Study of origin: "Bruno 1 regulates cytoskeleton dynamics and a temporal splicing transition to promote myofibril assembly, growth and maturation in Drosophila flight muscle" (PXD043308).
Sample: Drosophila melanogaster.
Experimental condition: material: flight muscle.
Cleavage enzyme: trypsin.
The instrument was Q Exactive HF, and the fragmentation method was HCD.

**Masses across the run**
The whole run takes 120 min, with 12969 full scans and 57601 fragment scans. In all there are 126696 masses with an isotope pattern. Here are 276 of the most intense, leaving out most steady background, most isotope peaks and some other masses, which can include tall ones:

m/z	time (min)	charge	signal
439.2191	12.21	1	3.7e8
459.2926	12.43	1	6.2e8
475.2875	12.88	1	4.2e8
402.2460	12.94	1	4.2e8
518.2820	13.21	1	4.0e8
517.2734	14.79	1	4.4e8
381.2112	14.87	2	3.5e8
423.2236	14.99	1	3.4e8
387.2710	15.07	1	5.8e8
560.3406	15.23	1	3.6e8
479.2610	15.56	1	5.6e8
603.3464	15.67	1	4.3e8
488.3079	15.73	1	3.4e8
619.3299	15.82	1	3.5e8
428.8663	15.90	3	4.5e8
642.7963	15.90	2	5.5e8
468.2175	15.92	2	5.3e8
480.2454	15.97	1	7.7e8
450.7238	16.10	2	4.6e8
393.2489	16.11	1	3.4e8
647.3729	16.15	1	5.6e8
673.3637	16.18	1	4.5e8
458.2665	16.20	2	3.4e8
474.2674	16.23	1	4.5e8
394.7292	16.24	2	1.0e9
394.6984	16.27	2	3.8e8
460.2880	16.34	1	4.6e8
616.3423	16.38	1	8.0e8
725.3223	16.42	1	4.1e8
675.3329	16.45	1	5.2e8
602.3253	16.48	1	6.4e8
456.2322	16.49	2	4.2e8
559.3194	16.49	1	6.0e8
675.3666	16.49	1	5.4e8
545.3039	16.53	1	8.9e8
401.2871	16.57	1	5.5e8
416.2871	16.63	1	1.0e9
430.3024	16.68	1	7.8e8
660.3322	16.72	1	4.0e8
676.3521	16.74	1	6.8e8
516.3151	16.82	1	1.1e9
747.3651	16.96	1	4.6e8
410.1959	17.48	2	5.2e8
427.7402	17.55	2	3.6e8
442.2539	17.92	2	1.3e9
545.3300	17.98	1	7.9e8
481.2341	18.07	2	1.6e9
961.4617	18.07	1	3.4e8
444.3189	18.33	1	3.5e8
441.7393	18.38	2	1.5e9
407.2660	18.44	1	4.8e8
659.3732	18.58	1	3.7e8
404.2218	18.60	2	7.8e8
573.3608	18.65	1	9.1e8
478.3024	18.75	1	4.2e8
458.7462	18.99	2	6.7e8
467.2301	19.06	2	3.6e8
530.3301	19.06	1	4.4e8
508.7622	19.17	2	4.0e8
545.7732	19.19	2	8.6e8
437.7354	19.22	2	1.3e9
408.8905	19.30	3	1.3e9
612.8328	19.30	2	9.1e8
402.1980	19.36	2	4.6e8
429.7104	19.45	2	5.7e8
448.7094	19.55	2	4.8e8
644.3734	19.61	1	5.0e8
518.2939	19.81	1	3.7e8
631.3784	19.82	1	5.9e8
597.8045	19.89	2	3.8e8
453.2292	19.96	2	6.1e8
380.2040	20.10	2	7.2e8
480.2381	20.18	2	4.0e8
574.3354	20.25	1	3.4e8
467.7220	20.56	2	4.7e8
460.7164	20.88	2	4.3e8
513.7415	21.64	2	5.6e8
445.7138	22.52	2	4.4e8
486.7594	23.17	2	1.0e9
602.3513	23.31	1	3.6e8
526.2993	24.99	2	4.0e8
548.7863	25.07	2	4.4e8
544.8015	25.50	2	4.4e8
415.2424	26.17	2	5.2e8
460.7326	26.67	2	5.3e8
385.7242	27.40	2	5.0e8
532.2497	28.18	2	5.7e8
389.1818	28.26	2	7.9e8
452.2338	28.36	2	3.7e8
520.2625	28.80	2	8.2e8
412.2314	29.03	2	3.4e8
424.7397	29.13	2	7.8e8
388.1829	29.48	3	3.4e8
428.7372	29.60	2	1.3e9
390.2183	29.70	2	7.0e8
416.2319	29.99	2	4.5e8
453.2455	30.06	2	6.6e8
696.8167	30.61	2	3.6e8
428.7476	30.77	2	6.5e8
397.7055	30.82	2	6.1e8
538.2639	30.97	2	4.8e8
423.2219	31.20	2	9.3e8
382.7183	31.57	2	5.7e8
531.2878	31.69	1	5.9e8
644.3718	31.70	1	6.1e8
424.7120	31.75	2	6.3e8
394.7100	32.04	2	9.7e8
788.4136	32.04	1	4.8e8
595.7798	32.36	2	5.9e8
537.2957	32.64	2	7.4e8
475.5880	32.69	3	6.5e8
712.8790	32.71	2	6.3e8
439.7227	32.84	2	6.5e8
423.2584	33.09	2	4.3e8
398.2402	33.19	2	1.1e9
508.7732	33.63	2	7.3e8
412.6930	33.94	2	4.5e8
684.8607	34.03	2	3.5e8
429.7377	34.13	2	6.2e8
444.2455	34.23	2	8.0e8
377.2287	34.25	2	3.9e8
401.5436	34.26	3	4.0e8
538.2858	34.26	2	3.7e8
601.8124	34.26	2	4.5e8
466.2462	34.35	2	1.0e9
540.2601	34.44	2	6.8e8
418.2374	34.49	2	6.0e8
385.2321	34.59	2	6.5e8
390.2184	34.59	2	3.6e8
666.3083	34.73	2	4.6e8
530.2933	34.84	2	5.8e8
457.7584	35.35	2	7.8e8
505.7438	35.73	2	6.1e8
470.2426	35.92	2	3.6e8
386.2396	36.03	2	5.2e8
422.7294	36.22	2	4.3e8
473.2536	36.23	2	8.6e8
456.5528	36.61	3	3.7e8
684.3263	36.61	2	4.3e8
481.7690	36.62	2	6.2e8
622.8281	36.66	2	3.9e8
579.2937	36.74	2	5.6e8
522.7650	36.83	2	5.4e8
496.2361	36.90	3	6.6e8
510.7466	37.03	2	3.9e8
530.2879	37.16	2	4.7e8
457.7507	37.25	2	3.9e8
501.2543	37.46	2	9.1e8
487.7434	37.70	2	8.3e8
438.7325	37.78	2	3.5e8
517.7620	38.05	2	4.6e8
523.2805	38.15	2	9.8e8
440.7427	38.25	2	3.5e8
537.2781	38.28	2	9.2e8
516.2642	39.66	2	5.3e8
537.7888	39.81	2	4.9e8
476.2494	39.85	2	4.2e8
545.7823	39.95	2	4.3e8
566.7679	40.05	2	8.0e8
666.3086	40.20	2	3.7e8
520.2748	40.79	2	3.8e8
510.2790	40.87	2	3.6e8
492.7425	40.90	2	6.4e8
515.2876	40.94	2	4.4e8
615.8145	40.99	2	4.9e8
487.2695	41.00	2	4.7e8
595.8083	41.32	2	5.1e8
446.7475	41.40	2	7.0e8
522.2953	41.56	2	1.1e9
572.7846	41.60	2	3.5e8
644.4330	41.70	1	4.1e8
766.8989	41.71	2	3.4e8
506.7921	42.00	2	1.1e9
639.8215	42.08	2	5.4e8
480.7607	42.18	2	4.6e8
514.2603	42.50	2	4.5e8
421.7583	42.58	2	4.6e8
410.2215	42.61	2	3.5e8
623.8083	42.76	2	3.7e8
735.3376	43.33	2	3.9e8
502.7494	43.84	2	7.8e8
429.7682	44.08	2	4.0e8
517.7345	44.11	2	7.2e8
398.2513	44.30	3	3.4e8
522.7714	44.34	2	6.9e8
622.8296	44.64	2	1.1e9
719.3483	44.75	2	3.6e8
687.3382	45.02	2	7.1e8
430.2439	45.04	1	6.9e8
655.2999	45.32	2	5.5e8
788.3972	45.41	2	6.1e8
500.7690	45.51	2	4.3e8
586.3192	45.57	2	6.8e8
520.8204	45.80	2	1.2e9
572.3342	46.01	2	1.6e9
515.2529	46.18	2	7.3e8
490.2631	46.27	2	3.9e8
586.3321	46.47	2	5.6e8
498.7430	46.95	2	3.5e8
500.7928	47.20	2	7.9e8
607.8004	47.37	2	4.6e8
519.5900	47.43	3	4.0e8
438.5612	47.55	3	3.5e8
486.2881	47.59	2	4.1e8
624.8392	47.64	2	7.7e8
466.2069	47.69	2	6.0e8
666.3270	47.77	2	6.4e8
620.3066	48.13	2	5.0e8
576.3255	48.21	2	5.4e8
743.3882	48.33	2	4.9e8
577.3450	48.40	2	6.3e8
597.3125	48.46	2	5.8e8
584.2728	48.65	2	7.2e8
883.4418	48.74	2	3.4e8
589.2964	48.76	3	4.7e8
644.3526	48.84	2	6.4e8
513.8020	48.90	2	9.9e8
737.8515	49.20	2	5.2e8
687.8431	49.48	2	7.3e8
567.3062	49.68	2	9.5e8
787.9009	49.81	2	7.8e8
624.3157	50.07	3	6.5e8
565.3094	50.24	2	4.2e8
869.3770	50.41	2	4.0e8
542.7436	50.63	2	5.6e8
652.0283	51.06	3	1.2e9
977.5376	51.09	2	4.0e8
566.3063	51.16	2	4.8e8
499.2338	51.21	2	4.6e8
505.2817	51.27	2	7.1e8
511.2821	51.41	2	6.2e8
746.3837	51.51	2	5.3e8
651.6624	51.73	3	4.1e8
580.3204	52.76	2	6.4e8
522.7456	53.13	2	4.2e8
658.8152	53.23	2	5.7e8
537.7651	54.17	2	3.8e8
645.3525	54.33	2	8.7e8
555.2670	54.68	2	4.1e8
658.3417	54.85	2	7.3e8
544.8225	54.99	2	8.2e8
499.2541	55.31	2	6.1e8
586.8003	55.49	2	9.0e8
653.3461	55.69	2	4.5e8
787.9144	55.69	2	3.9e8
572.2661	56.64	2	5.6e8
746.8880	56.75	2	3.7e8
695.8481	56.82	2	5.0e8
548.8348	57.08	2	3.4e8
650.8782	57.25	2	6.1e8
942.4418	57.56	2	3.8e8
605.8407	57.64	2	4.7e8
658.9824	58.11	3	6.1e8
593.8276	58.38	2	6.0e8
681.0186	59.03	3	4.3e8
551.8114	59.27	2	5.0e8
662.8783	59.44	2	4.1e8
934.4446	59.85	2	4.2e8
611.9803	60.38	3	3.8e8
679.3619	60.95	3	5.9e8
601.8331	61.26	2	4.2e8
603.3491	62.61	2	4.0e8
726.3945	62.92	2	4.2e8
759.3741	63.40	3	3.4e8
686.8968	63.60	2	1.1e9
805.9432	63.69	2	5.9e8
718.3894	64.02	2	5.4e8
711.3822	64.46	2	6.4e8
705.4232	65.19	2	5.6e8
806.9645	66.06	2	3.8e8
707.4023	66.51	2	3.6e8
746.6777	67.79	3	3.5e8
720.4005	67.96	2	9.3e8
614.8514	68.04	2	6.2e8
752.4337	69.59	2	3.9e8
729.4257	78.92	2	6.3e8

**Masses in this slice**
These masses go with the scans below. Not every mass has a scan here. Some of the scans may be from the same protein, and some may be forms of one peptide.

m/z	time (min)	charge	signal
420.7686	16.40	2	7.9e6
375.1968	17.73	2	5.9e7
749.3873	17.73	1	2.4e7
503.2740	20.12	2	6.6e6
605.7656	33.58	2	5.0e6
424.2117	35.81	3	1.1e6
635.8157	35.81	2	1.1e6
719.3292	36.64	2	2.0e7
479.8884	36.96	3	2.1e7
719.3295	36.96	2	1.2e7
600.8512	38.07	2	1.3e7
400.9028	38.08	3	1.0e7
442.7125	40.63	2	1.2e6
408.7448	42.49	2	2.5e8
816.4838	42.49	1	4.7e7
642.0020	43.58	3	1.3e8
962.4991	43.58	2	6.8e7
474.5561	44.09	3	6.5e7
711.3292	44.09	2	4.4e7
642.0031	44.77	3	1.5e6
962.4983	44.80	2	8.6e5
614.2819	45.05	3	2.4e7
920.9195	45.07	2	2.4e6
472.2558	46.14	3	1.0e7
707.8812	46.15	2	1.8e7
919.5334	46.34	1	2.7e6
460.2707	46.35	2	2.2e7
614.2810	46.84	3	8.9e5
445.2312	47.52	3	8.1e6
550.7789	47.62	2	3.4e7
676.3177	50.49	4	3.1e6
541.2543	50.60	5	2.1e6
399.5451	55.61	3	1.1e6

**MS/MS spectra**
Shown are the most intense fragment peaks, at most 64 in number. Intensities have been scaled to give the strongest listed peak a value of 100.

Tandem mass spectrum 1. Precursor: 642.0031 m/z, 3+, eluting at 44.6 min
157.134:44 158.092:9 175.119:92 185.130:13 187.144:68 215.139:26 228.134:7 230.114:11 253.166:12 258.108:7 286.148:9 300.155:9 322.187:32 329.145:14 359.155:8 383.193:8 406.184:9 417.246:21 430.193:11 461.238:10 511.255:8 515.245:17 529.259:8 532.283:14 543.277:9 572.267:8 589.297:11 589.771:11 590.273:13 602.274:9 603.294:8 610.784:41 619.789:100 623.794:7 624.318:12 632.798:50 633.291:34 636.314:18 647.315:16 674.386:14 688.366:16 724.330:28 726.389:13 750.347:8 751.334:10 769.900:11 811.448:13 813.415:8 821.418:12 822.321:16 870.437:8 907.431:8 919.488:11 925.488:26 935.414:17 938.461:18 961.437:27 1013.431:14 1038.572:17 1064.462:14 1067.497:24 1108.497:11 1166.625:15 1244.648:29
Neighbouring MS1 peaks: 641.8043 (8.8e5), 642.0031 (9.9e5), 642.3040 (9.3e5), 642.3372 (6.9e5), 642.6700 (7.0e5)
Labelled peaks: 175.119 y1 +R; 674.386 y6; 811.448 y7 +H; 925.488 y8 +N; 1038.572 y9 +I; 1166.625 y10 +Q; 726.389 y13++ +GEV; 769.900 y14++ +S; 813.415 y15++ +S; 870.437 y16++ +N; 185.130 b2 +AI; 158.092 y1-NH3; 157.134 a2; 636.314 prec-NH3+++; 300.155 int. EVA
Leading candidate: AINSSGEVQINHTVEVAR
Estimated confidence: 0.99
Probably co-isolated: LRFDDNAEFR (2+, m/z 641.82): 322.187 y2; 647.315 b5; 751.334 y6; 961.437 b8; 1013.431 y8

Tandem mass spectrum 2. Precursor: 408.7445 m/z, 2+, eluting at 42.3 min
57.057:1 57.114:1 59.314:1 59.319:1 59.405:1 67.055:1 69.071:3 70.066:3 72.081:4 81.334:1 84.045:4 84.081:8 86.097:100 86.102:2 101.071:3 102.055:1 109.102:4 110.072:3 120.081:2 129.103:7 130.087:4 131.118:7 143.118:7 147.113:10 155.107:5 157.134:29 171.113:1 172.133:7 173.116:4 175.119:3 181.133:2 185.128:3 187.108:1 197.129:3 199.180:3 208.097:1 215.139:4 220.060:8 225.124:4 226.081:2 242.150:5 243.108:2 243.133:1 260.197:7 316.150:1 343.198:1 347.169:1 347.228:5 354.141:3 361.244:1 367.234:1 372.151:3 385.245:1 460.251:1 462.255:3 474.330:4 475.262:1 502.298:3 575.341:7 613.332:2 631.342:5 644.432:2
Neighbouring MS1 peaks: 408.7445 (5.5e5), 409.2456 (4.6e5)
Labelled peaks: 147.113 y1 +K; 260.197 y2 +L; 347.228 y3 +S; 462.255 y4 +D; 575.341 y5 +L; 242.150 b2 +IQ; 129.103 y1-H2O; 130.087 y1-NH3; 343.198 y6-H2O++; 225.124 b2-NH3; 316.150 int. LDS; 84.045 immonium Q-NH3; 84.081 immonium K-NH3; 86.097 immonium L/I; 101.071 immonium Q
Leading candidate: IQLDSLK
Estimated confidence: 0.98

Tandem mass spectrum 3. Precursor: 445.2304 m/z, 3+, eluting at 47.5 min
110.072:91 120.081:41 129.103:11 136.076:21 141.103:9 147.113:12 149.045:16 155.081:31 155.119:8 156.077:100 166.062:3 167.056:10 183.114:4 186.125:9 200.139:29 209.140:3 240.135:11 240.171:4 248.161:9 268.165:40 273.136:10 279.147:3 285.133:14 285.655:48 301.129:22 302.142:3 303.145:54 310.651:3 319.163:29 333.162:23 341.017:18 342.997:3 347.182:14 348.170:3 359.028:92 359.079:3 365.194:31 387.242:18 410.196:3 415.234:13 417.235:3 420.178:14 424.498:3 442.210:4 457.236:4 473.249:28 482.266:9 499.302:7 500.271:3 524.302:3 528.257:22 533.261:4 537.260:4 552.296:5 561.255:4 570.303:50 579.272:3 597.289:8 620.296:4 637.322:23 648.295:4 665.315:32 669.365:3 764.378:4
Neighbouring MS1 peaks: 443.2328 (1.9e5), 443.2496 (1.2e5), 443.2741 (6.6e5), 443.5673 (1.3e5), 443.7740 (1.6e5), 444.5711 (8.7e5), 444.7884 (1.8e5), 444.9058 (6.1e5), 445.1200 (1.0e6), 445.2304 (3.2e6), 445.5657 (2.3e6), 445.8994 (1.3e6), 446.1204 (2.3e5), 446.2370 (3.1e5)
Labelled peaks: 156.077 y1 +H; 303.145 y2 +F; 473.249 y4 +GI; 570.303 y5 +P; 285.655 y5++; 669.365 y6 +V; 365.194 b3 +NLH; 528.257 b4 +Y; 665.315 b5 +H; 333.162 b5++; 764.378 b6 +V; 285.133 y2-H2O; 347.182 b3-H2O; 348.170 b3-NH3; 648.295 b5-NH3; 200.139 a2; 637.322 a5; 155.081 int. PG; 268.165 int. PGI; 273.136 int. HY-CO; 301.129 int. HY; 415.234 int. PGIF; 537.260 int. HYHV; 110.072 immonium H; 120.081 immonium F; 136.076 immonium Y
Leading candidate: NLHYHVPGIFH
Estimated confidence: 0.99

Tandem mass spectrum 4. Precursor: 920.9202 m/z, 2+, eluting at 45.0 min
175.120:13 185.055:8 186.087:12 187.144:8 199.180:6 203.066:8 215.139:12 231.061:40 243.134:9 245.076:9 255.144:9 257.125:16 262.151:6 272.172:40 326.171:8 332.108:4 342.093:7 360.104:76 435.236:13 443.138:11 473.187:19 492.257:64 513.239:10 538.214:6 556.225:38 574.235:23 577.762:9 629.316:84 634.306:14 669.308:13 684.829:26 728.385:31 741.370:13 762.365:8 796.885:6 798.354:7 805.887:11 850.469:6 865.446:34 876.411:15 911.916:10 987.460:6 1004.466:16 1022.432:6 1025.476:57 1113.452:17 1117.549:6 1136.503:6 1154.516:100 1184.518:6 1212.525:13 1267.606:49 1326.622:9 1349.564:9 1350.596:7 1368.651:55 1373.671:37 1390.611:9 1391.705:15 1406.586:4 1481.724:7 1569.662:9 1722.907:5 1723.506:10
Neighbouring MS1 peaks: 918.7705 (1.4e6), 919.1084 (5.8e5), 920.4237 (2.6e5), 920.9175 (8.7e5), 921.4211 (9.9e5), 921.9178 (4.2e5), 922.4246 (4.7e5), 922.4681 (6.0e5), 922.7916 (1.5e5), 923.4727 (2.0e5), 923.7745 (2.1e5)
Labelled peaks: 175.120 y1 +R; 272.172 y2 +P; 435.236 y3 +Y; 492.257 y4 +G; 629.316 y5 +H; 728.385 y6 +V; 865.446 y7 +H; 1025.476 y8 +C(cam); 513.239 y8++; 1154.516 y9 +E; 577.762 y9++; 1267.606 y10 +I; 634.306 y10++; 1368.651 y11 +T; 684.829 y11++; 1481.724 y12 +L; 741.370 y12++; 805.887 y13++ +E; 231.061 b2 +DD; 360.104 b3 +E; 473.187 b4 +L; 574.235 b5 +T; 1113.452 b9; 1212.525 b10 +V; 1406.586 b12 +HG; 1569.662 b13 +Y; 255.144 y2-NH3; 1136.503 y9-H2O; 796.885 y13-H2O++; 342.093 b3-H2O; 556.225 b5-H2O; 669.308 b6-H2O; 798.354 b7-H2O; 203.066 a2; 332.108 a3; 911.916 prec-H2O++; 187.144 int. LT-CO; 215.139 int. LT; 243.134 int. EL; 245.076 int. DE
Leading candidate: DDELTIEC(cam)HVHGYPR
Estimated confidence: 0.99

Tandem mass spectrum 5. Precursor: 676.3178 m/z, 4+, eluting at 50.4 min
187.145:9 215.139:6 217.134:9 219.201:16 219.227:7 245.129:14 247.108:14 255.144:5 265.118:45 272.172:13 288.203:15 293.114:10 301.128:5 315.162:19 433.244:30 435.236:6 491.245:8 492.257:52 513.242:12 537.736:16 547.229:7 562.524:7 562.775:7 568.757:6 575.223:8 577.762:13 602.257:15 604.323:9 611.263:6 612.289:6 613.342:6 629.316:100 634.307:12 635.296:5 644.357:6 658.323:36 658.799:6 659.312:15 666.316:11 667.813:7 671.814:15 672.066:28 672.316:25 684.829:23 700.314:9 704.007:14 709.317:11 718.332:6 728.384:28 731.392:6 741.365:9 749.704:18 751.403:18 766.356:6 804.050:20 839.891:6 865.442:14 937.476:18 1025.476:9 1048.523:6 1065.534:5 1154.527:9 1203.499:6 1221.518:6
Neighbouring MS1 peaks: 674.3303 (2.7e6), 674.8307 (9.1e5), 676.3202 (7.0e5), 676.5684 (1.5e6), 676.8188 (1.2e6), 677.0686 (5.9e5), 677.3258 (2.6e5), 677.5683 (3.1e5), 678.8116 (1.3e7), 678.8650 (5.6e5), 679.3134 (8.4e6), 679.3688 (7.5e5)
Relative to scan 4, this peptide measures about 861.42 Da heavier. The peaks in common include scan 4's y7, y8, y8++, y9, y9++, y10++, y11++ and y12++. Moved by the same mass: scan 4's b3 to 1221.518 (b9 here).
Labelled peaks: 272.172 y2 +PR; 435.236 y3 +Y; 492.257 y4 +G; 629.316 y5 +H; 315.162 y5++; 728.384 y6 +V; 865.442 y7 +H; 1025.476 y8 +C(cam); 513.242 y8++; 1154.527 y9 +E; 577.762 y9++; 634.307 y10++ +I; 684.829 y11++ +T; 741.365 y12++ +L; 666.316 y16+++; 704.007 y17+++ +L; 749.704 y18+++ +H; 562.524 y18++++; 804.050 y19+++ +Y; 293.114 b2 +EY; 1221.518 b9; 611.263 b9++; 718.332 b11++ +LT; 255.144 y2-NH3; 612.289 y5-NH3; 568.757 y9-H2O++; 575.223 b4-H2O; 537.736 b8-H2O++; 1203.499 b9-H2O; 602.257 b9-H2O++; 658.799 b10-H2O++; 709.317 b11-H2O++; 766.356 b12-NH3++; 265.118 a2; 671.814 prec-H2O++++; 672.066 prec-NH3++++; 187.145 int. LT-CO; 215.139 int. LT; 301.128 int. YH; 562.775 y18++++ M+1; 672.316 prec-NH3++++ M+1
Leading candidate: EYYHLRDDELTIEC(cam)HVHGYPR
Estimated confidence: 0.99

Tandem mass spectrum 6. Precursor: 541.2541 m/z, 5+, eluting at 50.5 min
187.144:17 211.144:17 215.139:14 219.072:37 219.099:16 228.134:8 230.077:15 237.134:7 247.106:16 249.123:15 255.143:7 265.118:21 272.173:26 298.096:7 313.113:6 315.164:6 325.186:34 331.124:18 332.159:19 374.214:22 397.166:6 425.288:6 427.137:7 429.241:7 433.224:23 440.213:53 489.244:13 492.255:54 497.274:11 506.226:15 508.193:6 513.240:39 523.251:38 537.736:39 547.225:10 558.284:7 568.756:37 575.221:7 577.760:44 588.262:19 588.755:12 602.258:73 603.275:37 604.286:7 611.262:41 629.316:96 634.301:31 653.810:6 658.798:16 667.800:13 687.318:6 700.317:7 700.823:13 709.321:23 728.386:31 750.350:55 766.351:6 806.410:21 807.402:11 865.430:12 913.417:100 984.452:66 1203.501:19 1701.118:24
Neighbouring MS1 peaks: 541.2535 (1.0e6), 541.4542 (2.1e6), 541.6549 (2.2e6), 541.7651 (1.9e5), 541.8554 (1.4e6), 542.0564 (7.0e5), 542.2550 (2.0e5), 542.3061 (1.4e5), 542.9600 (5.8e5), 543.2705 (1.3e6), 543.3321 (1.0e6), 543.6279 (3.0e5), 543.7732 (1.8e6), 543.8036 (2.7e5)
Same neutral mass as scan 5, at another charge and at about the same time. Recurring here: that scan's y4, y5, y5++, y6, y7, y8++, y9++ and y10++.
Labelled peaks: 272.173 y2 +PR; 492.255 y4 +GY; 629.316 y5 +H; 315.164 y5++; 728.386 y6 +V; 865.430 y7 +H; 433.224 y7++; 513.240 y8++ +C(cam); 577.760 y9++ +E; 634.301 y10++ +I; 611.262 b9++; 667.800 b10++ +L; 255.143 y2-NH3; 568.756 y9-H2O++; 575.221 b4-H2O; 537.736 b8-H2O++; 1203.501 b9-H2O; 602.258 b9-H2O++; 658.798 b10-H2O++; 709.321 b11-H2O++; 766.351 b12-NH3++; 265.118 a2; 187.144 int. LT-CO; 215.139 int. LT; 237.134 int. HV; 298.096 int. C(cam)H; 397.166 int. C(cam)HV; 427.137 int. EC(cam)H
Leading candidate: EYYHLRDDELTIEC(cam)HVHGYPR
Estimated confidence: 0.99

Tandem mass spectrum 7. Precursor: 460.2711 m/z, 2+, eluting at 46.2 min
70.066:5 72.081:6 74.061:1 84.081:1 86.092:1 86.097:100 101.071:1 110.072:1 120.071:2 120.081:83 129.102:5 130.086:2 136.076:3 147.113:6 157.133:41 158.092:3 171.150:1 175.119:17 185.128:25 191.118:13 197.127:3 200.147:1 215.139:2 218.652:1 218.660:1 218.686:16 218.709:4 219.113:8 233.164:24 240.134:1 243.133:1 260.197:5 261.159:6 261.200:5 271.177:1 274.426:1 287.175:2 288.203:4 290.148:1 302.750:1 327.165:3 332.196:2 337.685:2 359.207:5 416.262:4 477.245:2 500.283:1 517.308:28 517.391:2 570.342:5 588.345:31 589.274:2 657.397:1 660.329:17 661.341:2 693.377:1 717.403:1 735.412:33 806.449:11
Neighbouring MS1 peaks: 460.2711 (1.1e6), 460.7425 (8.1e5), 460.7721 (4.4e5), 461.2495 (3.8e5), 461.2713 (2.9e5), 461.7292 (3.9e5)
Labelled peaks: 175.119 y1 +R; 288.203 y2 +L; 416.262 y3 +Q; 517.308 y4 +T; 588.345 y5 +A; 735.412 y6 +F; 806.449 y7 +A; 185.128 b2 +LA; 332.196 b3 +F; 158.092 y1-NH3; 271.177 y2-NH3; 500.283 y4-NH3; 717.403 y6-H2O; 359.207 y6-H2O++; 157.133 a2; 191.118 int. AF-CO; 219.113 int. AF; 290.148 int. AFA; 74.061 immonium T; 86.097 immonium L/I; 101.071 immonium Q; 120.081 immonium F
Leading candidate: LAFATQLR
Estimated confidence: 0.99

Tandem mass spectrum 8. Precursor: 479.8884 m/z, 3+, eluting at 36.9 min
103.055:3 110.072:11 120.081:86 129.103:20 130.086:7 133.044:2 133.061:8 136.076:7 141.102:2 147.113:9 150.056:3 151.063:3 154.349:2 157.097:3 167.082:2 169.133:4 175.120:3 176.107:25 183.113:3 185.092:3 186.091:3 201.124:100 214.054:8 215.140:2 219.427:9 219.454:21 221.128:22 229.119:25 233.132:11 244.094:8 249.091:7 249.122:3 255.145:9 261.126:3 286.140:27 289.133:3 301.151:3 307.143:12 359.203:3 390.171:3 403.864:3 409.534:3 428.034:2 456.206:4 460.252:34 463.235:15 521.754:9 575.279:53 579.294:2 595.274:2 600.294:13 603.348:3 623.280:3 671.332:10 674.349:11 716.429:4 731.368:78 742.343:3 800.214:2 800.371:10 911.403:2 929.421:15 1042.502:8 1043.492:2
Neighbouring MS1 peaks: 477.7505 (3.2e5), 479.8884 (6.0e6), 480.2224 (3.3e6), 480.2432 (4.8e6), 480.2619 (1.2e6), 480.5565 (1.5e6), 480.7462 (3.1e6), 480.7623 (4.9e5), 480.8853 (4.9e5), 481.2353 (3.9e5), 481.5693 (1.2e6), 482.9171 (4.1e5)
Labelled peaks: 147.113 y1 +K; 307.143 y2 +C(cam); 463.235 y4 +GV; 600.294 y5 +H; 671.332 y6 +A; 800.371 y7 +E; 929.421 y8 +E; 1042.502 y9 +L; 521.754 y9++; 595.274 y10++ +M(ox); 249.122 b2 +FT; 129.103 y1-H2O; 130.086 y1-NH3; 289.133 y2-H2O; 911.403 y8-H2O; 456.206 y8-H2O++; 221.128 a2; 390.171 int. M(ox)LE; 110.072 immonium H; 120.081 immonium F; 133.044 immonium C(cam)
Leading candidate: FTM(ox)LEEAHGVC(cam)K
Estimated confidence: 0.99
Probably co-isolated: DLGVDTSPR (2+, m/z 480.24): 175.120 y1; 229.119 b2; 286.140 b3; 359.203 y3; 460.252 y4; 575.279 y5; 674.349 y6; 731.368 y7

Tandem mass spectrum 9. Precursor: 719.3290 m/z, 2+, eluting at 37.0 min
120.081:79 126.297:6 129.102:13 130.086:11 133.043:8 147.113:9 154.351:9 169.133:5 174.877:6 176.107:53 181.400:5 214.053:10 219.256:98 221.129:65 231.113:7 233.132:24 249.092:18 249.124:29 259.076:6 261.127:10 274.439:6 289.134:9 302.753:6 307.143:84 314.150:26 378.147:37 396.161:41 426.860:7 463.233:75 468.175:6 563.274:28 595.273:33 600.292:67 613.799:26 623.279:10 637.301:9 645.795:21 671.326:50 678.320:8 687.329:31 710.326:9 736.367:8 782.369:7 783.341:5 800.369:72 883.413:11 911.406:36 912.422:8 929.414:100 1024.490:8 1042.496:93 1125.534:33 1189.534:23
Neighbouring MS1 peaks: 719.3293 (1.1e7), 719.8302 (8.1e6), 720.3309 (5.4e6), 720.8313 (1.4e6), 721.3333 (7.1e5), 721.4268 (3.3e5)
Same neutral mass as scan 8, in a different charge state and at about the same time. The peaks in common include that scan's y2, y4, y5, y6, y7, y8, y9 and y10++.
Labelled peaks: 147.113 y1 +K; 307.143 y2 +C(cam); 463.233 y4 +GV; 600.292 y5 +H; 671.326 y6 +A; 800.369 y7 +E; 929.414 y8 +E; 1042.496 y9 +L; 1189.534 y10 +M(ox); 595.273 y10++; 645.795 y11++ +T; 249.124 b2 +FT; 396.161 b3 +M(ox); 129.102 y1-H2O; 130.086 y1-NH3; 289.134 y2-H2O; 783.341 y7-NH3; 911.406 y8-H2O; 1024.490 y9-H2O; 1125.534 y10-CH4SO; 563.274 y10-CH4SO++; 613.799 y11-CH4SO++; 231.113 b2-H2O; 378.147 b3-H2O; 221.129 a2; 687.329 prec-CH4SO++; 710.326 prec-H2O++; 233.132 int. M(ox)L-CO; 249.092 int. TM(ox); 261.127 int. M(ox)L; 120.081 immonium F; 133.043 immonium C(cam)
Leading candidate: FTM(ox)LEEAHGVC(cam)K
Estimated confidence: 0.99

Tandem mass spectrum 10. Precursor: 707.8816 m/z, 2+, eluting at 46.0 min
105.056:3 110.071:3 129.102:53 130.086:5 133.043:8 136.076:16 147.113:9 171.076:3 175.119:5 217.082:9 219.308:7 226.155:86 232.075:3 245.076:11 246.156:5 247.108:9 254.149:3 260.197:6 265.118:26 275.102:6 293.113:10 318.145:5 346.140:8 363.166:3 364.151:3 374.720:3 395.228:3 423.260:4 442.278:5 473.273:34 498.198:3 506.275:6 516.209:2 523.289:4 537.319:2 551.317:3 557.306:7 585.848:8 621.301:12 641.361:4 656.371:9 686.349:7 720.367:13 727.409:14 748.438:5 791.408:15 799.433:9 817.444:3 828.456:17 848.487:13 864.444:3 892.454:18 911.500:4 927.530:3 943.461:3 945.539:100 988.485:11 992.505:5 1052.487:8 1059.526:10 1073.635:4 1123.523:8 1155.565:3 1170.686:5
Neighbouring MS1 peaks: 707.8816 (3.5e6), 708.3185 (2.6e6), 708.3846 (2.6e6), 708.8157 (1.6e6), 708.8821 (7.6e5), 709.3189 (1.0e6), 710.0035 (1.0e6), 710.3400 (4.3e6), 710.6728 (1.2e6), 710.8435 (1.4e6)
Labelled peaks: 147.113 y1 +K; 260.197 y2 +I; 423.260 y3 +Y; 551.317 y4 +Q; 848.487 y7 +PSI; 945.539 y8 +P; 473.273 y8++; 1073.635 y9 +K; 537.319 y9++; 1170.686 y10 +P; 585.848 y10++; 245.076 b2 +DE; 864.444 b8; 992.505 b9 +Q; 1155.565 b10 +Y; 129.102 y1-H2O; 130.086 y1-NH3; 927.530 y8-H2O; 641.361 y11-H2O++; 217.082 a2; 395.228 int. PPSI; 523.289 int. PPSIQ; 686.349 int. PPSIQY; 136.076 immonium Y
Leading candidate: DEPKPPSIQYIK
Estimated confidence: 0.99
Probably co-isolated: EYAC(cam)TAVDM(ox)IAR (2+, m/z 708.32): 175.119 y1; 246.156 y2; 293.113 b2; 364.151 b3; 506.275 y4; 621.301 y5; 720.367 y6; 791.408 y7; 892.454 y8; 1052.487 y9; 1123.523 y10

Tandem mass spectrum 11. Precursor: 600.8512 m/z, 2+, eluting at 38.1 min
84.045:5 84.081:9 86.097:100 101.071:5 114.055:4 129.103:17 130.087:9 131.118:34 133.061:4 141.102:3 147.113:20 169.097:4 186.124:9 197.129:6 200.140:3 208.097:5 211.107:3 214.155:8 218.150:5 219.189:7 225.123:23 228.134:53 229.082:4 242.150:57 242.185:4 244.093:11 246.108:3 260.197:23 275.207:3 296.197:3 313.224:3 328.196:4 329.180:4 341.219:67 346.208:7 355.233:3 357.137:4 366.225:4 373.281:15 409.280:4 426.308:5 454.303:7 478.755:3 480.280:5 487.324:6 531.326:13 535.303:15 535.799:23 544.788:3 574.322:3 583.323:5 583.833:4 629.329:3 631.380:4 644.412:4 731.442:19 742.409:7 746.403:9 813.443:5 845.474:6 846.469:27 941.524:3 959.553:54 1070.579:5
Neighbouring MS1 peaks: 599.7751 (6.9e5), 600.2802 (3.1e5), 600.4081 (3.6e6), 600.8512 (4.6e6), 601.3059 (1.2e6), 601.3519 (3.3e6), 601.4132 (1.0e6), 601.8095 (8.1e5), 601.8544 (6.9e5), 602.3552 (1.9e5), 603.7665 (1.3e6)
Relative to scan 2, the neutral mass is about 384.21 Da heavier. Recurring here: that scan's b2 and y1. Moved by the same mass: scan 2's y2 to 644.412 (y5 here), y3 to 731.442 (y6 here), y4 to 846.469 (y7 here), y5 to 959.553 (y8 here).
Labelled peaks: 147.113 y1 +K; 218.150 y2 +A; 346.208 y3 +Q; 531.326 y4 +K(cam); 644.412 y5 +L; 731.442 y6 +S; 366.225 y6++; 846.469 y7 +D; 959.553 y8 +L; 480.280 y8++; 242.150 b2 +IQ; 355.233 b3 +L; 129.103 y1-H2O; 130.087 y1-NH3; 200.140 y2-H2O; 328.196 y3-H2O; 329.180 y3-NH3; 1070.579 y9-NH3; 535.303 y9-H2O++; 535.799 y9-NH3++; 225.123 b2-NH3; 214.155 a2; 84.045 immonium Q-NH3; 84.081 immonium K-NH3; 86.097 immonium L/I; 101.071 immonium Q
Leading candidate: IQLDSLK(cam)QAK
Estimated confidence: 0.90

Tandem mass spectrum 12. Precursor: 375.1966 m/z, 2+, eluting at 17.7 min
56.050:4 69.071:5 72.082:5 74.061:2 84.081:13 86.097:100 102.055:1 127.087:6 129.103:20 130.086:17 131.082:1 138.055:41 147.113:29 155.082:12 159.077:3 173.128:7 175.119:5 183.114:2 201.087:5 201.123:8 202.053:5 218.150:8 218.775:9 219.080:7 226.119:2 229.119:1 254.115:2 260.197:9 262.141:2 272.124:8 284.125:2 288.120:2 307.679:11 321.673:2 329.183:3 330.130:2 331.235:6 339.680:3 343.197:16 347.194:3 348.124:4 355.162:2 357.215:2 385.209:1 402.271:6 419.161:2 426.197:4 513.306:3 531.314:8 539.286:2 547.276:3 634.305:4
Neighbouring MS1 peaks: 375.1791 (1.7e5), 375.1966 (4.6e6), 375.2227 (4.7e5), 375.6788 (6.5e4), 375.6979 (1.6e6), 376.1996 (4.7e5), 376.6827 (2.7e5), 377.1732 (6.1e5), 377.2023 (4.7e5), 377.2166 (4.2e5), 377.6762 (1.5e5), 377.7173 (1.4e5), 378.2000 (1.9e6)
Labelled peaks: 147.113 y1 +K; 260.197 y2 +L; 331.235 y3 +A; 402.271 y4 +A; 531.314 y5 +E; 339.680 y6++ +M(ox); 219.080 b2 +AM(ox); 348.124 b3 +E; 419.161 b4 +A; 129.103 y1-H2O; 130.086 y1-NH3; 513.306 y5-H2O; 307.679 y6-CH4SO++; 155.082 b2-CH4SO; 284.125 b3-CH4SO; 355.162 b4-CH4SO; 426.197 b5-CH4SO; 539.286 b6-CH4SO; 343.197 prec-CH4SO++; 201.087 int. EA; 254.115 int. EAA-H2O; 272.124 int. EAA; 385.209 int. EAAL; 84.081 immonium K-NH3; 86.097 immonium L/I; 102.055 immonium E
Leading candidate: AM(ox)EAALK
Estimated confidence: 0.99

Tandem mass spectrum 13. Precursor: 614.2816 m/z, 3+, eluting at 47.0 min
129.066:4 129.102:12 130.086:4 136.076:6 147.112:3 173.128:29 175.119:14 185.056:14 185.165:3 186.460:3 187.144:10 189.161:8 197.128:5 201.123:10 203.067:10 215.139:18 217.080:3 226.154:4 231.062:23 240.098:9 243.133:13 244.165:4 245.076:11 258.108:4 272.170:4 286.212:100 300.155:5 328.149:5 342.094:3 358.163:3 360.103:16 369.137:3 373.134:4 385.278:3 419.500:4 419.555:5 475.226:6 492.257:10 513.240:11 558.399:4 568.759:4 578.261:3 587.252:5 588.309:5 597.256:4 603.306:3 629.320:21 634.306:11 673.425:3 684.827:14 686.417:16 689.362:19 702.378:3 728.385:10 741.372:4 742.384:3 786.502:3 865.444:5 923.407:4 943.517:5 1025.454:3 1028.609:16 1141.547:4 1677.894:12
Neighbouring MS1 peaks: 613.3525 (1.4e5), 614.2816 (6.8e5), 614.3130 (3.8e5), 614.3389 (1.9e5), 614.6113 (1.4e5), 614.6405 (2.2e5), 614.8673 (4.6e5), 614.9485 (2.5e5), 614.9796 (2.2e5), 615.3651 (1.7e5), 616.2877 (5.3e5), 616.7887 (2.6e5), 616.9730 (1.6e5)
The same neutral mass as scan 4, at another charge, but 2 min later. Shared peaks include scan 4's y4, y5, y6, y7, y8++, y10++, y11++ and y12++.
Labelled peaks: 175.119 y1 +R; 272.170 y2 +P; 492.257 y4 +GY; 629.320 y5 +H; 728.385 y6 +V; 865.444 y7 +H; 513.240 y8++ +C(cam); 634.306 y10++ +IE; 684.827 y11++ +T; 741.372 y12++ +L; 231.062 b2 +DD; 360.103 b3 +E; 475.226 y4-NH3; 568.759 y9-H2O++; 342.094 b3-H2O; 203.067 a2; 358.163 int. DEL; 136.076 immonium Y
Leading candidate: DDELTIEC(cam)HVHGYPR
Estimated confidence: 0.99

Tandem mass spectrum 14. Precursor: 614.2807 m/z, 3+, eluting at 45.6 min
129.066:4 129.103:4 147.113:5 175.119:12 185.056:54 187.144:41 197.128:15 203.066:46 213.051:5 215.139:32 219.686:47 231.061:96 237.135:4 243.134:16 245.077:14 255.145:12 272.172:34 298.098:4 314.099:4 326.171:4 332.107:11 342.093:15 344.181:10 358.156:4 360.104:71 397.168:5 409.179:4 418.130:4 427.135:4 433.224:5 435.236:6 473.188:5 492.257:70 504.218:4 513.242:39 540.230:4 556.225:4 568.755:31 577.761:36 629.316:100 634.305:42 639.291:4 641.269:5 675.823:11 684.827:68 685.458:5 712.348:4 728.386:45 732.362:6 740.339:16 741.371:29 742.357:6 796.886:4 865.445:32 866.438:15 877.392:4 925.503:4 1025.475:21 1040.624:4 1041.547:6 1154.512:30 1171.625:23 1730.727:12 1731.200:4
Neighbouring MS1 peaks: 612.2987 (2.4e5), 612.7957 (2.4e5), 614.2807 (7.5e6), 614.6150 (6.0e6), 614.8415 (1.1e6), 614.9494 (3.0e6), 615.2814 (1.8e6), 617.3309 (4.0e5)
Same precursor as scan 13. The peaks in common include scan 13's y4, y5, y6, y7, y8++, y10++, y11++ and y12++.
Labelled peaks: 175.119 y1 +R; 272.172 y2 +P; 435.236 y3 +Y; 492.257 y4 +G; 629.316 y5 +H; 728.386 y6 +V; 865.445 y7 +H; 433.224 y7++; 1025.475 y8 +C(cam); 513.242 y8++; 1154.512 y9 +E; 577.761 y9++; 634.305 y10++ +I; 684.827 y11++ +T; 741.371 y12++ +L; 231.061 b2 +DD; 360.104 b3 +E; 473.188 b4 +L; 255.145 y2-NH3; 568.755 y9-H2O++; 675.823 y11-H2O++; 732.362 y12-H2O++; 796.886 y13-H2O++; 213.051 b2-H2O; 342.093 b3-H2O; 556.225 b5-H2O; 203.066 a2; 332.107 a3; 187.144 int. LT-CO; 197.128 int. LT-H2O; 215.139 int. LT; 237.135 int. HV; 243.134 int. EL; 245.077 int. DE; 298.098 int. C(cam)H; 326.171 int. ELT-H2O; 344.181 int. ELT; 397.168 int. C(cam)HV
Leading candidate: DDELTIEC(cam)HVHGYPR
Estimated confidence: 0.99

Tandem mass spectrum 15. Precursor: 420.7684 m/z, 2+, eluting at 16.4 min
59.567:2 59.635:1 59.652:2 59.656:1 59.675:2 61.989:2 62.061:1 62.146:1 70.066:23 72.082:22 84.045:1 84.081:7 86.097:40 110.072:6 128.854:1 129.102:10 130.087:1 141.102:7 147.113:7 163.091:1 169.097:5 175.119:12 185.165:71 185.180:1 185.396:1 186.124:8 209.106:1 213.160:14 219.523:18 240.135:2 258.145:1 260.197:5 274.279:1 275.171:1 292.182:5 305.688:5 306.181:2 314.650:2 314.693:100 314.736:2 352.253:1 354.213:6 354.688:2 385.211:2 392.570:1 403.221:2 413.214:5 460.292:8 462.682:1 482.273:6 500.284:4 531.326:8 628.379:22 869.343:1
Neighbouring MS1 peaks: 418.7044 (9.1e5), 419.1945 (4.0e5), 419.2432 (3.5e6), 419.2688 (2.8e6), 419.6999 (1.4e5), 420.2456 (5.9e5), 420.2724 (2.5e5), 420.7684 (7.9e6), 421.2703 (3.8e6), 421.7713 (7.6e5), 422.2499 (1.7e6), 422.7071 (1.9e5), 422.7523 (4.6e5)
Labelled peaks: 147.113 y1 +K; 275.171 y2 +Q; 460.292 y3 +K(cam); 531.326 y4 +A; 628.379 y5 +P; 314.693 y5++; 213.160 b2 +LV; 129.102 y1-H2O; 130.087 y1-NH3; 258.145 y2-NH3; 306.181 y5-NH3++; 185.165 a2; 141.102 int. PA-CO; 169.097 int. PA; 354.213 int. PAK(cam); 482.273 int. PAK(cam)Q; 70.066 immonium P; 72.082 immonium V; 84.045 immonium Q-NH3; 84.081 immonium K-NH3; 86.097 immonium L/I
Leading candidate: LVPAK(cam)QK
Estimated confidence: 0.90

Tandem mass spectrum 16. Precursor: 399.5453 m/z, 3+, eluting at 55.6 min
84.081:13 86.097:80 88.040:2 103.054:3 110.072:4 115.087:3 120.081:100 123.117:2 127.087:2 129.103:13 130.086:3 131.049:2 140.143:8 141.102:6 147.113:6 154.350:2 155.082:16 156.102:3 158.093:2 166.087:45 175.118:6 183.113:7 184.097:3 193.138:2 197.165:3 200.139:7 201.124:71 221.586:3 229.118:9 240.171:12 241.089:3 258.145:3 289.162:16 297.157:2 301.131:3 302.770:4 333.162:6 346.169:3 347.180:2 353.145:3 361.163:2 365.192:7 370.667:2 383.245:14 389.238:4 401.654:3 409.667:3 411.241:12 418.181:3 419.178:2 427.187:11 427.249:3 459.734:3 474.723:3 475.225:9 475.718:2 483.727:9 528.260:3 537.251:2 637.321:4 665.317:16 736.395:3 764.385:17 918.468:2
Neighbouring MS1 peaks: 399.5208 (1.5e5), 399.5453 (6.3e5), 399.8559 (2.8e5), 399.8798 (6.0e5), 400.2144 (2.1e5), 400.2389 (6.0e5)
Relative to scan 3, this peptide measures about 137.06 Da lighter. The peaks in common include that scan's b3, b4, b5, b5++ and b6. Moved by the same mass: that scan's y2 to 166.087 (y1 here).
Labelled peaks: 166.087 y1 +F; 365.192 b3 +NLH; 528.260 b4 +Y; 665.317 b5 +H; 333.162 b5++; 764.385 b6 +V; 459.734 b8++ +PG; 347.180 b3-H2O; 200.139 a2; 637.321 a5; 736.395 a6; 127.087 int. PG-CO; 155.082 int. PG; 301.131 int. HY; 86.097 immonium L/I; 110.072 immonium H; 120.081 immonium F
Leading candidate: NLHYHVPGIF
Estimated confidence: 0.99

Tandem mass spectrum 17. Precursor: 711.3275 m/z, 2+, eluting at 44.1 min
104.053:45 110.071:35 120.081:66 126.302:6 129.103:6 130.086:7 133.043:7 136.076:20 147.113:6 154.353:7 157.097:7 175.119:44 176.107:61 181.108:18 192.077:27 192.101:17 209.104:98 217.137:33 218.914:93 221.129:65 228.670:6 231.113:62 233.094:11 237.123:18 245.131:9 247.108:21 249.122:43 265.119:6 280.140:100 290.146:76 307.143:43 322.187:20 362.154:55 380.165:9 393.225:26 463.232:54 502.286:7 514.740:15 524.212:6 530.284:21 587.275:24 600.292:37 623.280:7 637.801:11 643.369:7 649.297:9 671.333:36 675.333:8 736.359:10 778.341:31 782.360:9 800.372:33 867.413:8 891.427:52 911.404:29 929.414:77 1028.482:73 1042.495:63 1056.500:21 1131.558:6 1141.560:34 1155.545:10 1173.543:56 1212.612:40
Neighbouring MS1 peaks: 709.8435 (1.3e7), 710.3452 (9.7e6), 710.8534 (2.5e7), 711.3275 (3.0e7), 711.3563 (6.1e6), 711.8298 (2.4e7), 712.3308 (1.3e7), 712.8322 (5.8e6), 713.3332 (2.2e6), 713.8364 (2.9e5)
Against scan 8, this peptide measures about 16.00 Da lighter. Shared peaks include scan 8's y1, y2, y4, y5, y6, y7, y8 and y9. Moved by the same mass, divided by the ion's charge: scan 8's y10++ to 587.275.
Labelled peaks: 147.113 y1 +K; 307.143 y2 +C(cam); 463.232 y4 +GV; 600.292 y5 +H; 671.333 y6 +A; 800.372 y7 +E; 929.414 y8 +E; 1042.495 y9 +L; 1173.543 y10 +M; 587.275 y10++; 637.801 y11++ +T; 249.122 b2 +FT; 380.165 b3 +M; 129.103 y1-H2O; 130.086 y1-NH3; 782.360 y7-H2O; 911.404 y8-H2O; 231.113 b2-H2O; 362.154 b3-H2O; 221.129 a2; 157.097 int. GV; 217.137 int. ML-CO; 233.094 int. TM; 245.131 int. ML; 104.053 immonium M; 110.071 immonium H; 120.081 immonium F; 133.043 immonium C(cam)
Leading candidate: FTMLEEAHGVC(cam)K
Estimated confidence: 0.90
Probably co-isolated: AHALHIELMDDR (2+, m/z 710.85): 175.119 y1; 209.104 b2; 280.140 b3; 290.146 y2; 393.225 b4; 530.284 b5; 643.369 b6; 649.297 y5; 778.341 y6; 891.427 y7; 1028.482 y8; 1131.558 b10; 1141.560 y9; 1212.612 y10

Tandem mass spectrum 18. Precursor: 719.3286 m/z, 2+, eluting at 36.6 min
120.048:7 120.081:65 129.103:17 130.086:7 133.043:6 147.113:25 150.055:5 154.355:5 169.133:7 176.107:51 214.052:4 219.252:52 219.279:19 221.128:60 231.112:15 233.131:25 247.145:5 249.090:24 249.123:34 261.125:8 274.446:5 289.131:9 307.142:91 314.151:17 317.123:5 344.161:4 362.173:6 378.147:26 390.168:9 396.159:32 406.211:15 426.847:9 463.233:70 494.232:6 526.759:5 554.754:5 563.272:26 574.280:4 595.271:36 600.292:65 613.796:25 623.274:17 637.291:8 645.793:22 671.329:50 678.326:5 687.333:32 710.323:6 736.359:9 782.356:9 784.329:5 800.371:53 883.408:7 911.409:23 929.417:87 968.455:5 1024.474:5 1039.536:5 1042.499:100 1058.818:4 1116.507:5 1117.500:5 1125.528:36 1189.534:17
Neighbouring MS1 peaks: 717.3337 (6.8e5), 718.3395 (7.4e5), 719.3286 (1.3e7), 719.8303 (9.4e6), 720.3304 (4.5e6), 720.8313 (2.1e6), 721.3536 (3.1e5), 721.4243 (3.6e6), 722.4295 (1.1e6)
Same neutral mass as scan 8, at another charge and at about the same time. The peaks in common include scan 8's y2, y4, y5, y6, y7, y8, y9 and y10++.
Labelled peaks: 147.113 y1 +K; 307.142 y2 +C(cam); 406.211 y3 +V; 463.233 y4 +G; 600.292 y5 +H; 671.329 y6 +A; 800.371 y7 +E; 929.417 y8 +E; 1042.499 y9 +L; 1189.534 y10 +M(ox); 595.271 y10++; 645.793 y11++ +T; 249.123 b2 +FT; 396.159 b3 +M(ox); 129.103 y1-H2O; 130.086 y1-NH3; 289.131 y2-H2O; 782.356 y7-H2O; 911.409 y8-H2O; 1125.528 y10-CH4SO; 563.272 y10-CH4SO++; 613.796 y11-CH4SO++; 231.112 b2-H2O; 378.147 b3-H2O; 221.128 a2; 687.333 prec-CH4SO++; 710.323 prec-H2O++; 233.131 int. M(ox)L-CO; 249.090 int. TM(ox); 261.125 int. M(ox)L; 344.161 int. TM(ox)L-H2O; 362.173 int. TM(ox)L; 390.168 int. M(ox)LE; 120.081 immonium F; 133.043 immonium C(cam)
Leading candidate: FTM(ox)LEEAHGVC(cam)K
Estimated confidence: 0.99

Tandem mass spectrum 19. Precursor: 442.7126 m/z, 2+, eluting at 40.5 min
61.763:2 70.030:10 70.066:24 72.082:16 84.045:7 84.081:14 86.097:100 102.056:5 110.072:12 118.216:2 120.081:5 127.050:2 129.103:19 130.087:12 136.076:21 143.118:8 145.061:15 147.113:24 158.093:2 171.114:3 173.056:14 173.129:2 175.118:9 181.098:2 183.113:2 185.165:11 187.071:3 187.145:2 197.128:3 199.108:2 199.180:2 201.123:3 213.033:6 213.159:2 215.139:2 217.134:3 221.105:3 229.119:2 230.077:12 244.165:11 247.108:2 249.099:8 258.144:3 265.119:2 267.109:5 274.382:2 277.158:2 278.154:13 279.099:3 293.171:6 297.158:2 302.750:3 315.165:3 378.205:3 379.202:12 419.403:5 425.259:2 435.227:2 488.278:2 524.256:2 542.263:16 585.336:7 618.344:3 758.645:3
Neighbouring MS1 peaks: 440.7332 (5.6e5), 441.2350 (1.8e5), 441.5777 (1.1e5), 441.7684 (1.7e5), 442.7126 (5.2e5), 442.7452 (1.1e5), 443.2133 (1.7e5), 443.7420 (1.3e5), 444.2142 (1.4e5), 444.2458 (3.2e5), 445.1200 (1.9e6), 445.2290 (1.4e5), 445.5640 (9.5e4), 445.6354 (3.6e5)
Labelled peaks: 147.113 y1 +K; 278.154 y2 +M; 379.202 y3 +T; 542.263 y4 +Y; 173.056 b2 +DG; 230.077 b3 +G; 129.103 y1-H2O; 130.087 y1-NH3; 524.256 y4-H2O; 145.061 a2; 143.118 int. GI-CO; 171.114 int. GI; 247.108 int. YT-H2O; 265.119 int. YT; 378.205 int. IYT; 435.227 int. GIYT; 84.081 immonium K-NH3; 86.097 immonium L/I; 136.076 immonium Y
Leading candidate: DGGIYTMK
Estimated confidence: 0.99

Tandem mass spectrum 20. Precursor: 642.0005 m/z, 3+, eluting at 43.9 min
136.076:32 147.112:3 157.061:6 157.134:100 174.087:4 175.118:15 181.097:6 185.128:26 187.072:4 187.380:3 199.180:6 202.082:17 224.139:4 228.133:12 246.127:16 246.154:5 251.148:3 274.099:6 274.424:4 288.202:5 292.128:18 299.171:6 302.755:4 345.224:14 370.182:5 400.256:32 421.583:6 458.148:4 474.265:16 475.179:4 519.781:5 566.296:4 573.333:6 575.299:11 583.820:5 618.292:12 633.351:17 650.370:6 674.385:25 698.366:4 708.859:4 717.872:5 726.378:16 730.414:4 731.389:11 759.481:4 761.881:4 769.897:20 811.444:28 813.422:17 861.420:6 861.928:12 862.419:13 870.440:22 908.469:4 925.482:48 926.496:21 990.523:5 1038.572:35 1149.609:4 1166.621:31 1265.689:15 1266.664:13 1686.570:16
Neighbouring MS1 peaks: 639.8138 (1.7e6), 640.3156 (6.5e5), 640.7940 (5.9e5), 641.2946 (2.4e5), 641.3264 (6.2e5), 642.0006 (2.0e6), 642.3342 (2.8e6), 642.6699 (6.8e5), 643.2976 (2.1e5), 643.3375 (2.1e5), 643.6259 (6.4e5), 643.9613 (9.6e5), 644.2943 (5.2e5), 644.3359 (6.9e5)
Same precursor as scan 1. Shared peaks include that scan's y7, y8, y9, y10, y13++, y14++, y15++ and y16++.
Labelled peaks: 175.118 y1 +R; 246.154 y2 +A; 345.224 y3 +V; 474.265 y4 +E; 573.333 y5 +V; 674.385 y6 +T; 811.444 y7 +H; 925.482 y8 +N; 1038.572 y9 +I; 519.781 y9++; 1166.621 y10 +Q; 583.820 y10++; 1265.689 y11 +V; 633.351 y11++; 726.378 y13++ +GE; 769.897 y14++ +S; 813.422 y15++ +S; 870.440 y16++ +N; 185.128 b2 +AI; 299.171 b3 +N; 908.469 y8-NH3; 1149.609 y10-NH3; 575.299 y10-NH3++; 717.872 y13-NH3++; 861.420 y16-H2O++; 861.928 y16-NH3++; 157.134 a2; 174.087 int. NS-CO; 187.072 int. GE; 202.082 int. NS; 228.133 int. IN
Leading candidate: AINSSGEVQINHTVEVAR
Estimated confidence: 0.99

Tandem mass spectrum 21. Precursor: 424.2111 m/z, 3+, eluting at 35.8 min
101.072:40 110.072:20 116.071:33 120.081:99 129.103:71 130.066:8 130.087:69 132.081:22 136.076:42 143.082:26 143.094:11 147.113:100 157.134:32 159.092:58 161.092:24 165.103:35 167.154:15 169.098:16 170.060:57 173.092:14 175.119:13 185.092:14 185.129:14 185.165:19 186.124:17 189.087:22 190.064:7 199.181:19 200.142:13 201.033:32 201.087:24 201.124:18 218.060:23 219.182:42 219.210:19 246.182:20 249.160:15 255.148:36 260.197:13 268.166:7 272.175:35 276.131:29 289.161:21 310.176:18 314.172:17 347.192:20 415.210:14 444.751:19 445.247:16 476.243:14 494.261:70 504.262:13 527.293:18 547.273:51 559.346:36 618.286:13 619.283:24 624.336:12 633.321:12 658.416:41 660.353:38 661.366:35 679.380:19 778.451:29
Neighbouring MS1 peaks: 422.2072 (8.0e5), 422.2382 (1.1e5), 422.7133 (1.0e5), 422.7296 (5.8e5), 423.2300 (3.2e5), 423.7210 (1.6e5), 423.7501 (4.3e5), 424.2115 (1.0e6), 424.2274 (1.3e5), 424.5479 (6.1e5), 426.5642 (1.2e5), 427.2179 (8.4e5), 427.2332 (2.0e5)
Labelled peaks: 147.113 y1 +K; 310.176 y2 +Y; 494.261 y4 +PS; 679.380 y5 +K(cam); 778.451 y6 +V; 527.293 y8++ +FQ; 218.060 b2 +GC(cam); 129.103 y1-H2O; 130.087 y1-NH3; 476.243 y4-H2O; 661.366 y5-H2O; 444.751 y7-H2O++; 445.247 y7-NH3++; 190.064 a2; 101.072 immonium Q; 120.081 immonium F; 136.076 immonium Y
Leading candidate: GC(cam)FQVK(cam)PSYK
Estimated confidence: 0.90

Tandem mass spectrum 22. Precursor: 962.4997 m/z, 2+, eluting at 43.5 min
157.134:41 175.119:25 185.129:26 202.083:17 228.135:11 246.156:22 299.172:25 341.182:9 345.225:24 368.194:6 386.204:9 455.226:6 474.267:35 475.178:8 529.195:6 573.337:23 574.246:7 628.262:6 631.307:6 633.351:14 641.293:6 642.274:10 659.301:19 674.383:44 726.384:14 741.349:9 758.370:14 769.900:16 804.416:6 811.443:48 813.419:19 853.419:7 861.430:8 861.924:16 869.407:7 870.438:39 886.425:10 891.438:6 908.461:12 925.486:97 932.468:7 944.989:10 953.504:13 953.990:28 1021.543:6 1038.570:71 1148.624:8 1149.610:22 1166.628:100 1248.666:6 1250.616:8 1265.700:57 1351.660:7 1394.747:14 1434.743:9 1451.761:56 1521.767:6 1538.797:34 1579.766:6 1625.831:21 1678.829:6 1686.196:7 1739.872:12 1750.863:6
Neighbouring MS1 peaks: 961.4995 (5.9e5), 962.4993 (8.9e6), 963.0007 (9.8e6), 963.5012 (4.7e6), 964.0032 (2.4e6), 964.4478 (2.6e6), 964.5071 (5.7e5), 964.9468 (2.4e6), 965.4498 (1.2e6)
The same neutral mass as scan 1, at another charge. The peaks in common include that scan's y7, y8, y9, y10, y13++, y14++, y15++ and y16++.
Labelled peaks: 175.119 y1 +R; 246.156 y2 +A; 345.225 y3 +V; 474.267 y4 +E; 573.337 y5 +V; 674.383 y6 +T; 811.443 y7 +H; 925.486 y8 +N; 1038.570 y9 +I; 1166.628 y10 +Q; 1265.700 y11 +V; 633.351 y11++; 1394.747 y12 +E; 1451.761 y13 +G; 726.384 y13++; 1538.797 y14 +S; 769.900 y14++; 1625.831 y15 +S; 813.419 y15++; 1739.872 y16 +N; 870.438 y16++; 185.129 b2 +AI; 299.172 b3 +N; 386.204 b4 +S; 659.301 b7 +SGE; 758.370 b8 +V; 886.425 b9 +Q; 1250.616 b12 +INH; 1351.660 b13 +T; 1579.766 b15 +VE; 1678.829 b16 +V; 908.461 y8-NH3; 1021.543 y9-NH3; 1148.624 y10-H2O; 1149.610 y10-NH3; 1248.666 y11-NH3; 1434.743 y13-NH3; 1521.767 y14-NH3; 804.416 y15-H2O++; 861.430 y16-H2O++; 861.924 y16-NH3++; 368.194 b4-H2O; 455.226 b5-H2O; 641.293 b7-H2O; 642.274 b7-NH3; 741.349 b8-NH3; 869.407 b9-NH3; 157.134 a2; 631.307 a7; 953.990 prec-NH3++; 202.083 int. NS; 228.135 int. IN
Leading candidate: AINSSGEVQINHTVEVAR
Estimated confidence: 0.99

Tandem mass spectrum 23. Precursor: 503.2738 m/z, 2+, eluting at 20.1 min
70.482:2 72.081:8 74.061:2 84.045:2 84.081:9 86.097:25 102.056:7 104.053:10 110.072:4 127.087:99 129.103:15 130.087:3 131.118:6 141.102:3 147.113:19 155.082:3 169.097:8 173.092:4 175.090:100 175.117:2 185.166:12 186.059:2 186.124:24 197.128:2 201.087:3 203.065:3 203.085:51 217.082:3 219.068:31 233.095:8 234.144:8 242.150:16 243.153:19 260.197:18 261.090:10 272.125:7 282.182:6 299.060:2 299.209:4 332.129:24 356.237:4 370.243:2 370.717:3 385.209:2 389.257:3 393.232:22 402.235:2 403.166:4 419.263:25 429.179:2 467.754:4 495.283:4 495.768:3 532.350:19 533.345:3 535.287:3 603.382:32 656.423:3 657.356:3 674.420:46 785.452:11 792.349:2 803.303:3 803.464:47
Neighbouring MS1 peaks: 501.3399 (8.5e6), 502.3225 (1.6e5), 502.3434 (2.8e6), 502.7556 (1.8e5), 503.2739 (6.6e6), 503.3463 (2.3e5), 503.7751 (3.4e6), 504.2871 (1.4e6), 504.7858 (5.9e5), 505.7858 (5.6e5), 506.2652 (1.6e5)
Labelled peaks: 147.113 y1 +K; 234.144 y2 +S; 419.263 y3 +K(cam); 532.350 y4 +L; 603.382 y5 +A; 674.420 y6 +A; 803.464 y7 +E; 402.235 y7++; 467.754 y8++ +M; 203.085 b2 +AM; 332.129 b3 +E; 403.166 b4 +A; 129.103 y1-H2O; 130.087 y1-NH3; 785.452 y7-H2O; 393.232 y7-H2O++; 175.090 a2; 173.092 int. EA-CO; 201.087 int. EA; 233.095 int. ME-CO; 261.090 int. ME; 272.125 int. EAA; 299.209 int. LK(cam); 370.243 int. ALK(cam); 385.209 int. EAAL; 84.045 immonium E-H2O; 84.081 immonium K-NH3; 86.097 immonium L/I; 102.056 immonium E; 104.053 immonium M
Leading candidate: AMEAALK(cam)SK
Estimated confidence: 0.90

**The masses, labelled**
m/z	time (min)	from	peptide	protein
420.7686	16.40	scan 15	LVPAK(cam)QK	Strn-Mlck
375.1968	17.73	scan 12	AM(ox)EAALK	Strn-Mlck
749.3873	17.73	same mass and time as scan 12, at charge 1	AM(ox)EAALK	Strn-Mlck
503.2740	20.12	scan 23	AMEAALK(cam)SK	Strn-Mlck
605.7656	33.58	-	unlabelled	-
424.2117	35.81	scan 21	GC(cam)FQVK(cam)PSYK	Strn-Mlck
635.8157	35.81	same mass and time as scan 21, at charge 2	GC(cam)FQVK(cam)PSYK	Strn-Mlck
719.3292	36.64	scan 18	FTM(ox)LEEAHGVC(cam)K	Strn-Mlck
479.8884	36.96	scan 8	FTM(ox)LEEAHGVC(cam)K	Strn-Mlck
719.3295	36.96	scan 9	FTM(ox)LEEAHGVC(cam)K	Strn-Mlck
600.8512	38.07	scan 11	IQLDSLK(cam)QAK	Strn-Mlck
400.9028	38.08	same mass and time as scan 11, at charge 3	IQLDSLK(cam)QAK	Strn-Mlck
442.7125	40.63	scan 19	DGGIYTMK	Strn-Mlck
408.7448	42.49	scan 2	IQLDSLK	Strn-Mlck
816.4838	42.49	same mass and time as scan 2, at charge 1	IQLDSLK	Strn-Mlck
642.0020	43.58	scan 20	AINSSGEVQINHTVEVAR	Strn-Mlck
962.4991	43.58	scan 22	AINSSGEVQINHTVEVAR	Strn-Mlck
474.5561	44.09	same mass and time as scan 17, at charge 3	FTMLEEAHGVC(cam)K	Strn-Mlck
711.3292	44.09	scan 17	FTMLEEAHGVC(cam)K	Strn-Mlck
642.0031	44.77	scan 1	AINSSGEVQINHTVEVAR	Strn-Mlck
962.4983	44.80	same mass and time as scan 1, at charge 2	AINSSGEVQINHTVEVAR	Strn-Mlck
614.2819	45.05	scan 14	DDELTIEC(cam)HVHGYPR	Strn-Mlck
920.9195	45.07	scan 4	DDELTIEC(cam)HVHGYPR	Strn-Mlck
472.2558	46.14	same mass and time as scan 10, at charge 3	DEPKPPSIQYIK	Strn-Mlck
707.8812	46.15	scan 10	DEPKPPSIQYIK	Strn-Mlck
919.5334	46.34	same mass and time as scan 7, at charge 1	LAFATQLR	Strn-Mlck
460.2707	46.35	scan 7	LAFATQLR	Strn-Mlck
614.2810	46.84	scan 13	DDELTIEC(cam)HVHGYPR	Strn-Mlck
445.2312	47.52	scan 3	NLHYHVPGIFH	Strn-Mlck
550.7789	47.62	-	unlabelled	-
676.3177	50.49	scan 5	EYYHLRDDELTIEC(cam)HVHGYPR	Strn-Mlck
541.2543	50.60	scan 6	EYYHLRDDELTIEC(cam)HVHGYPR	Strn-Mlck
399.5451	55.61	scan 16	NLHYHVPGIF	Strn-Mlck

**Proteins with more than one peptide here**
- Scans 1, 2, 3, 4, 5, 6, 7, 8, 9, 10, 11, 12, 13, 14, 15, 16, 17, 18, 19, 20, 21, 22 and 23: 15 peptides of Stretchin-Mlck, isoform R (Strn-Mlck, A1ZA73). These scans cover residues 550-582, 590-611, 621-657, 662-671, 673-681 and 708-722 of its 1918 residues.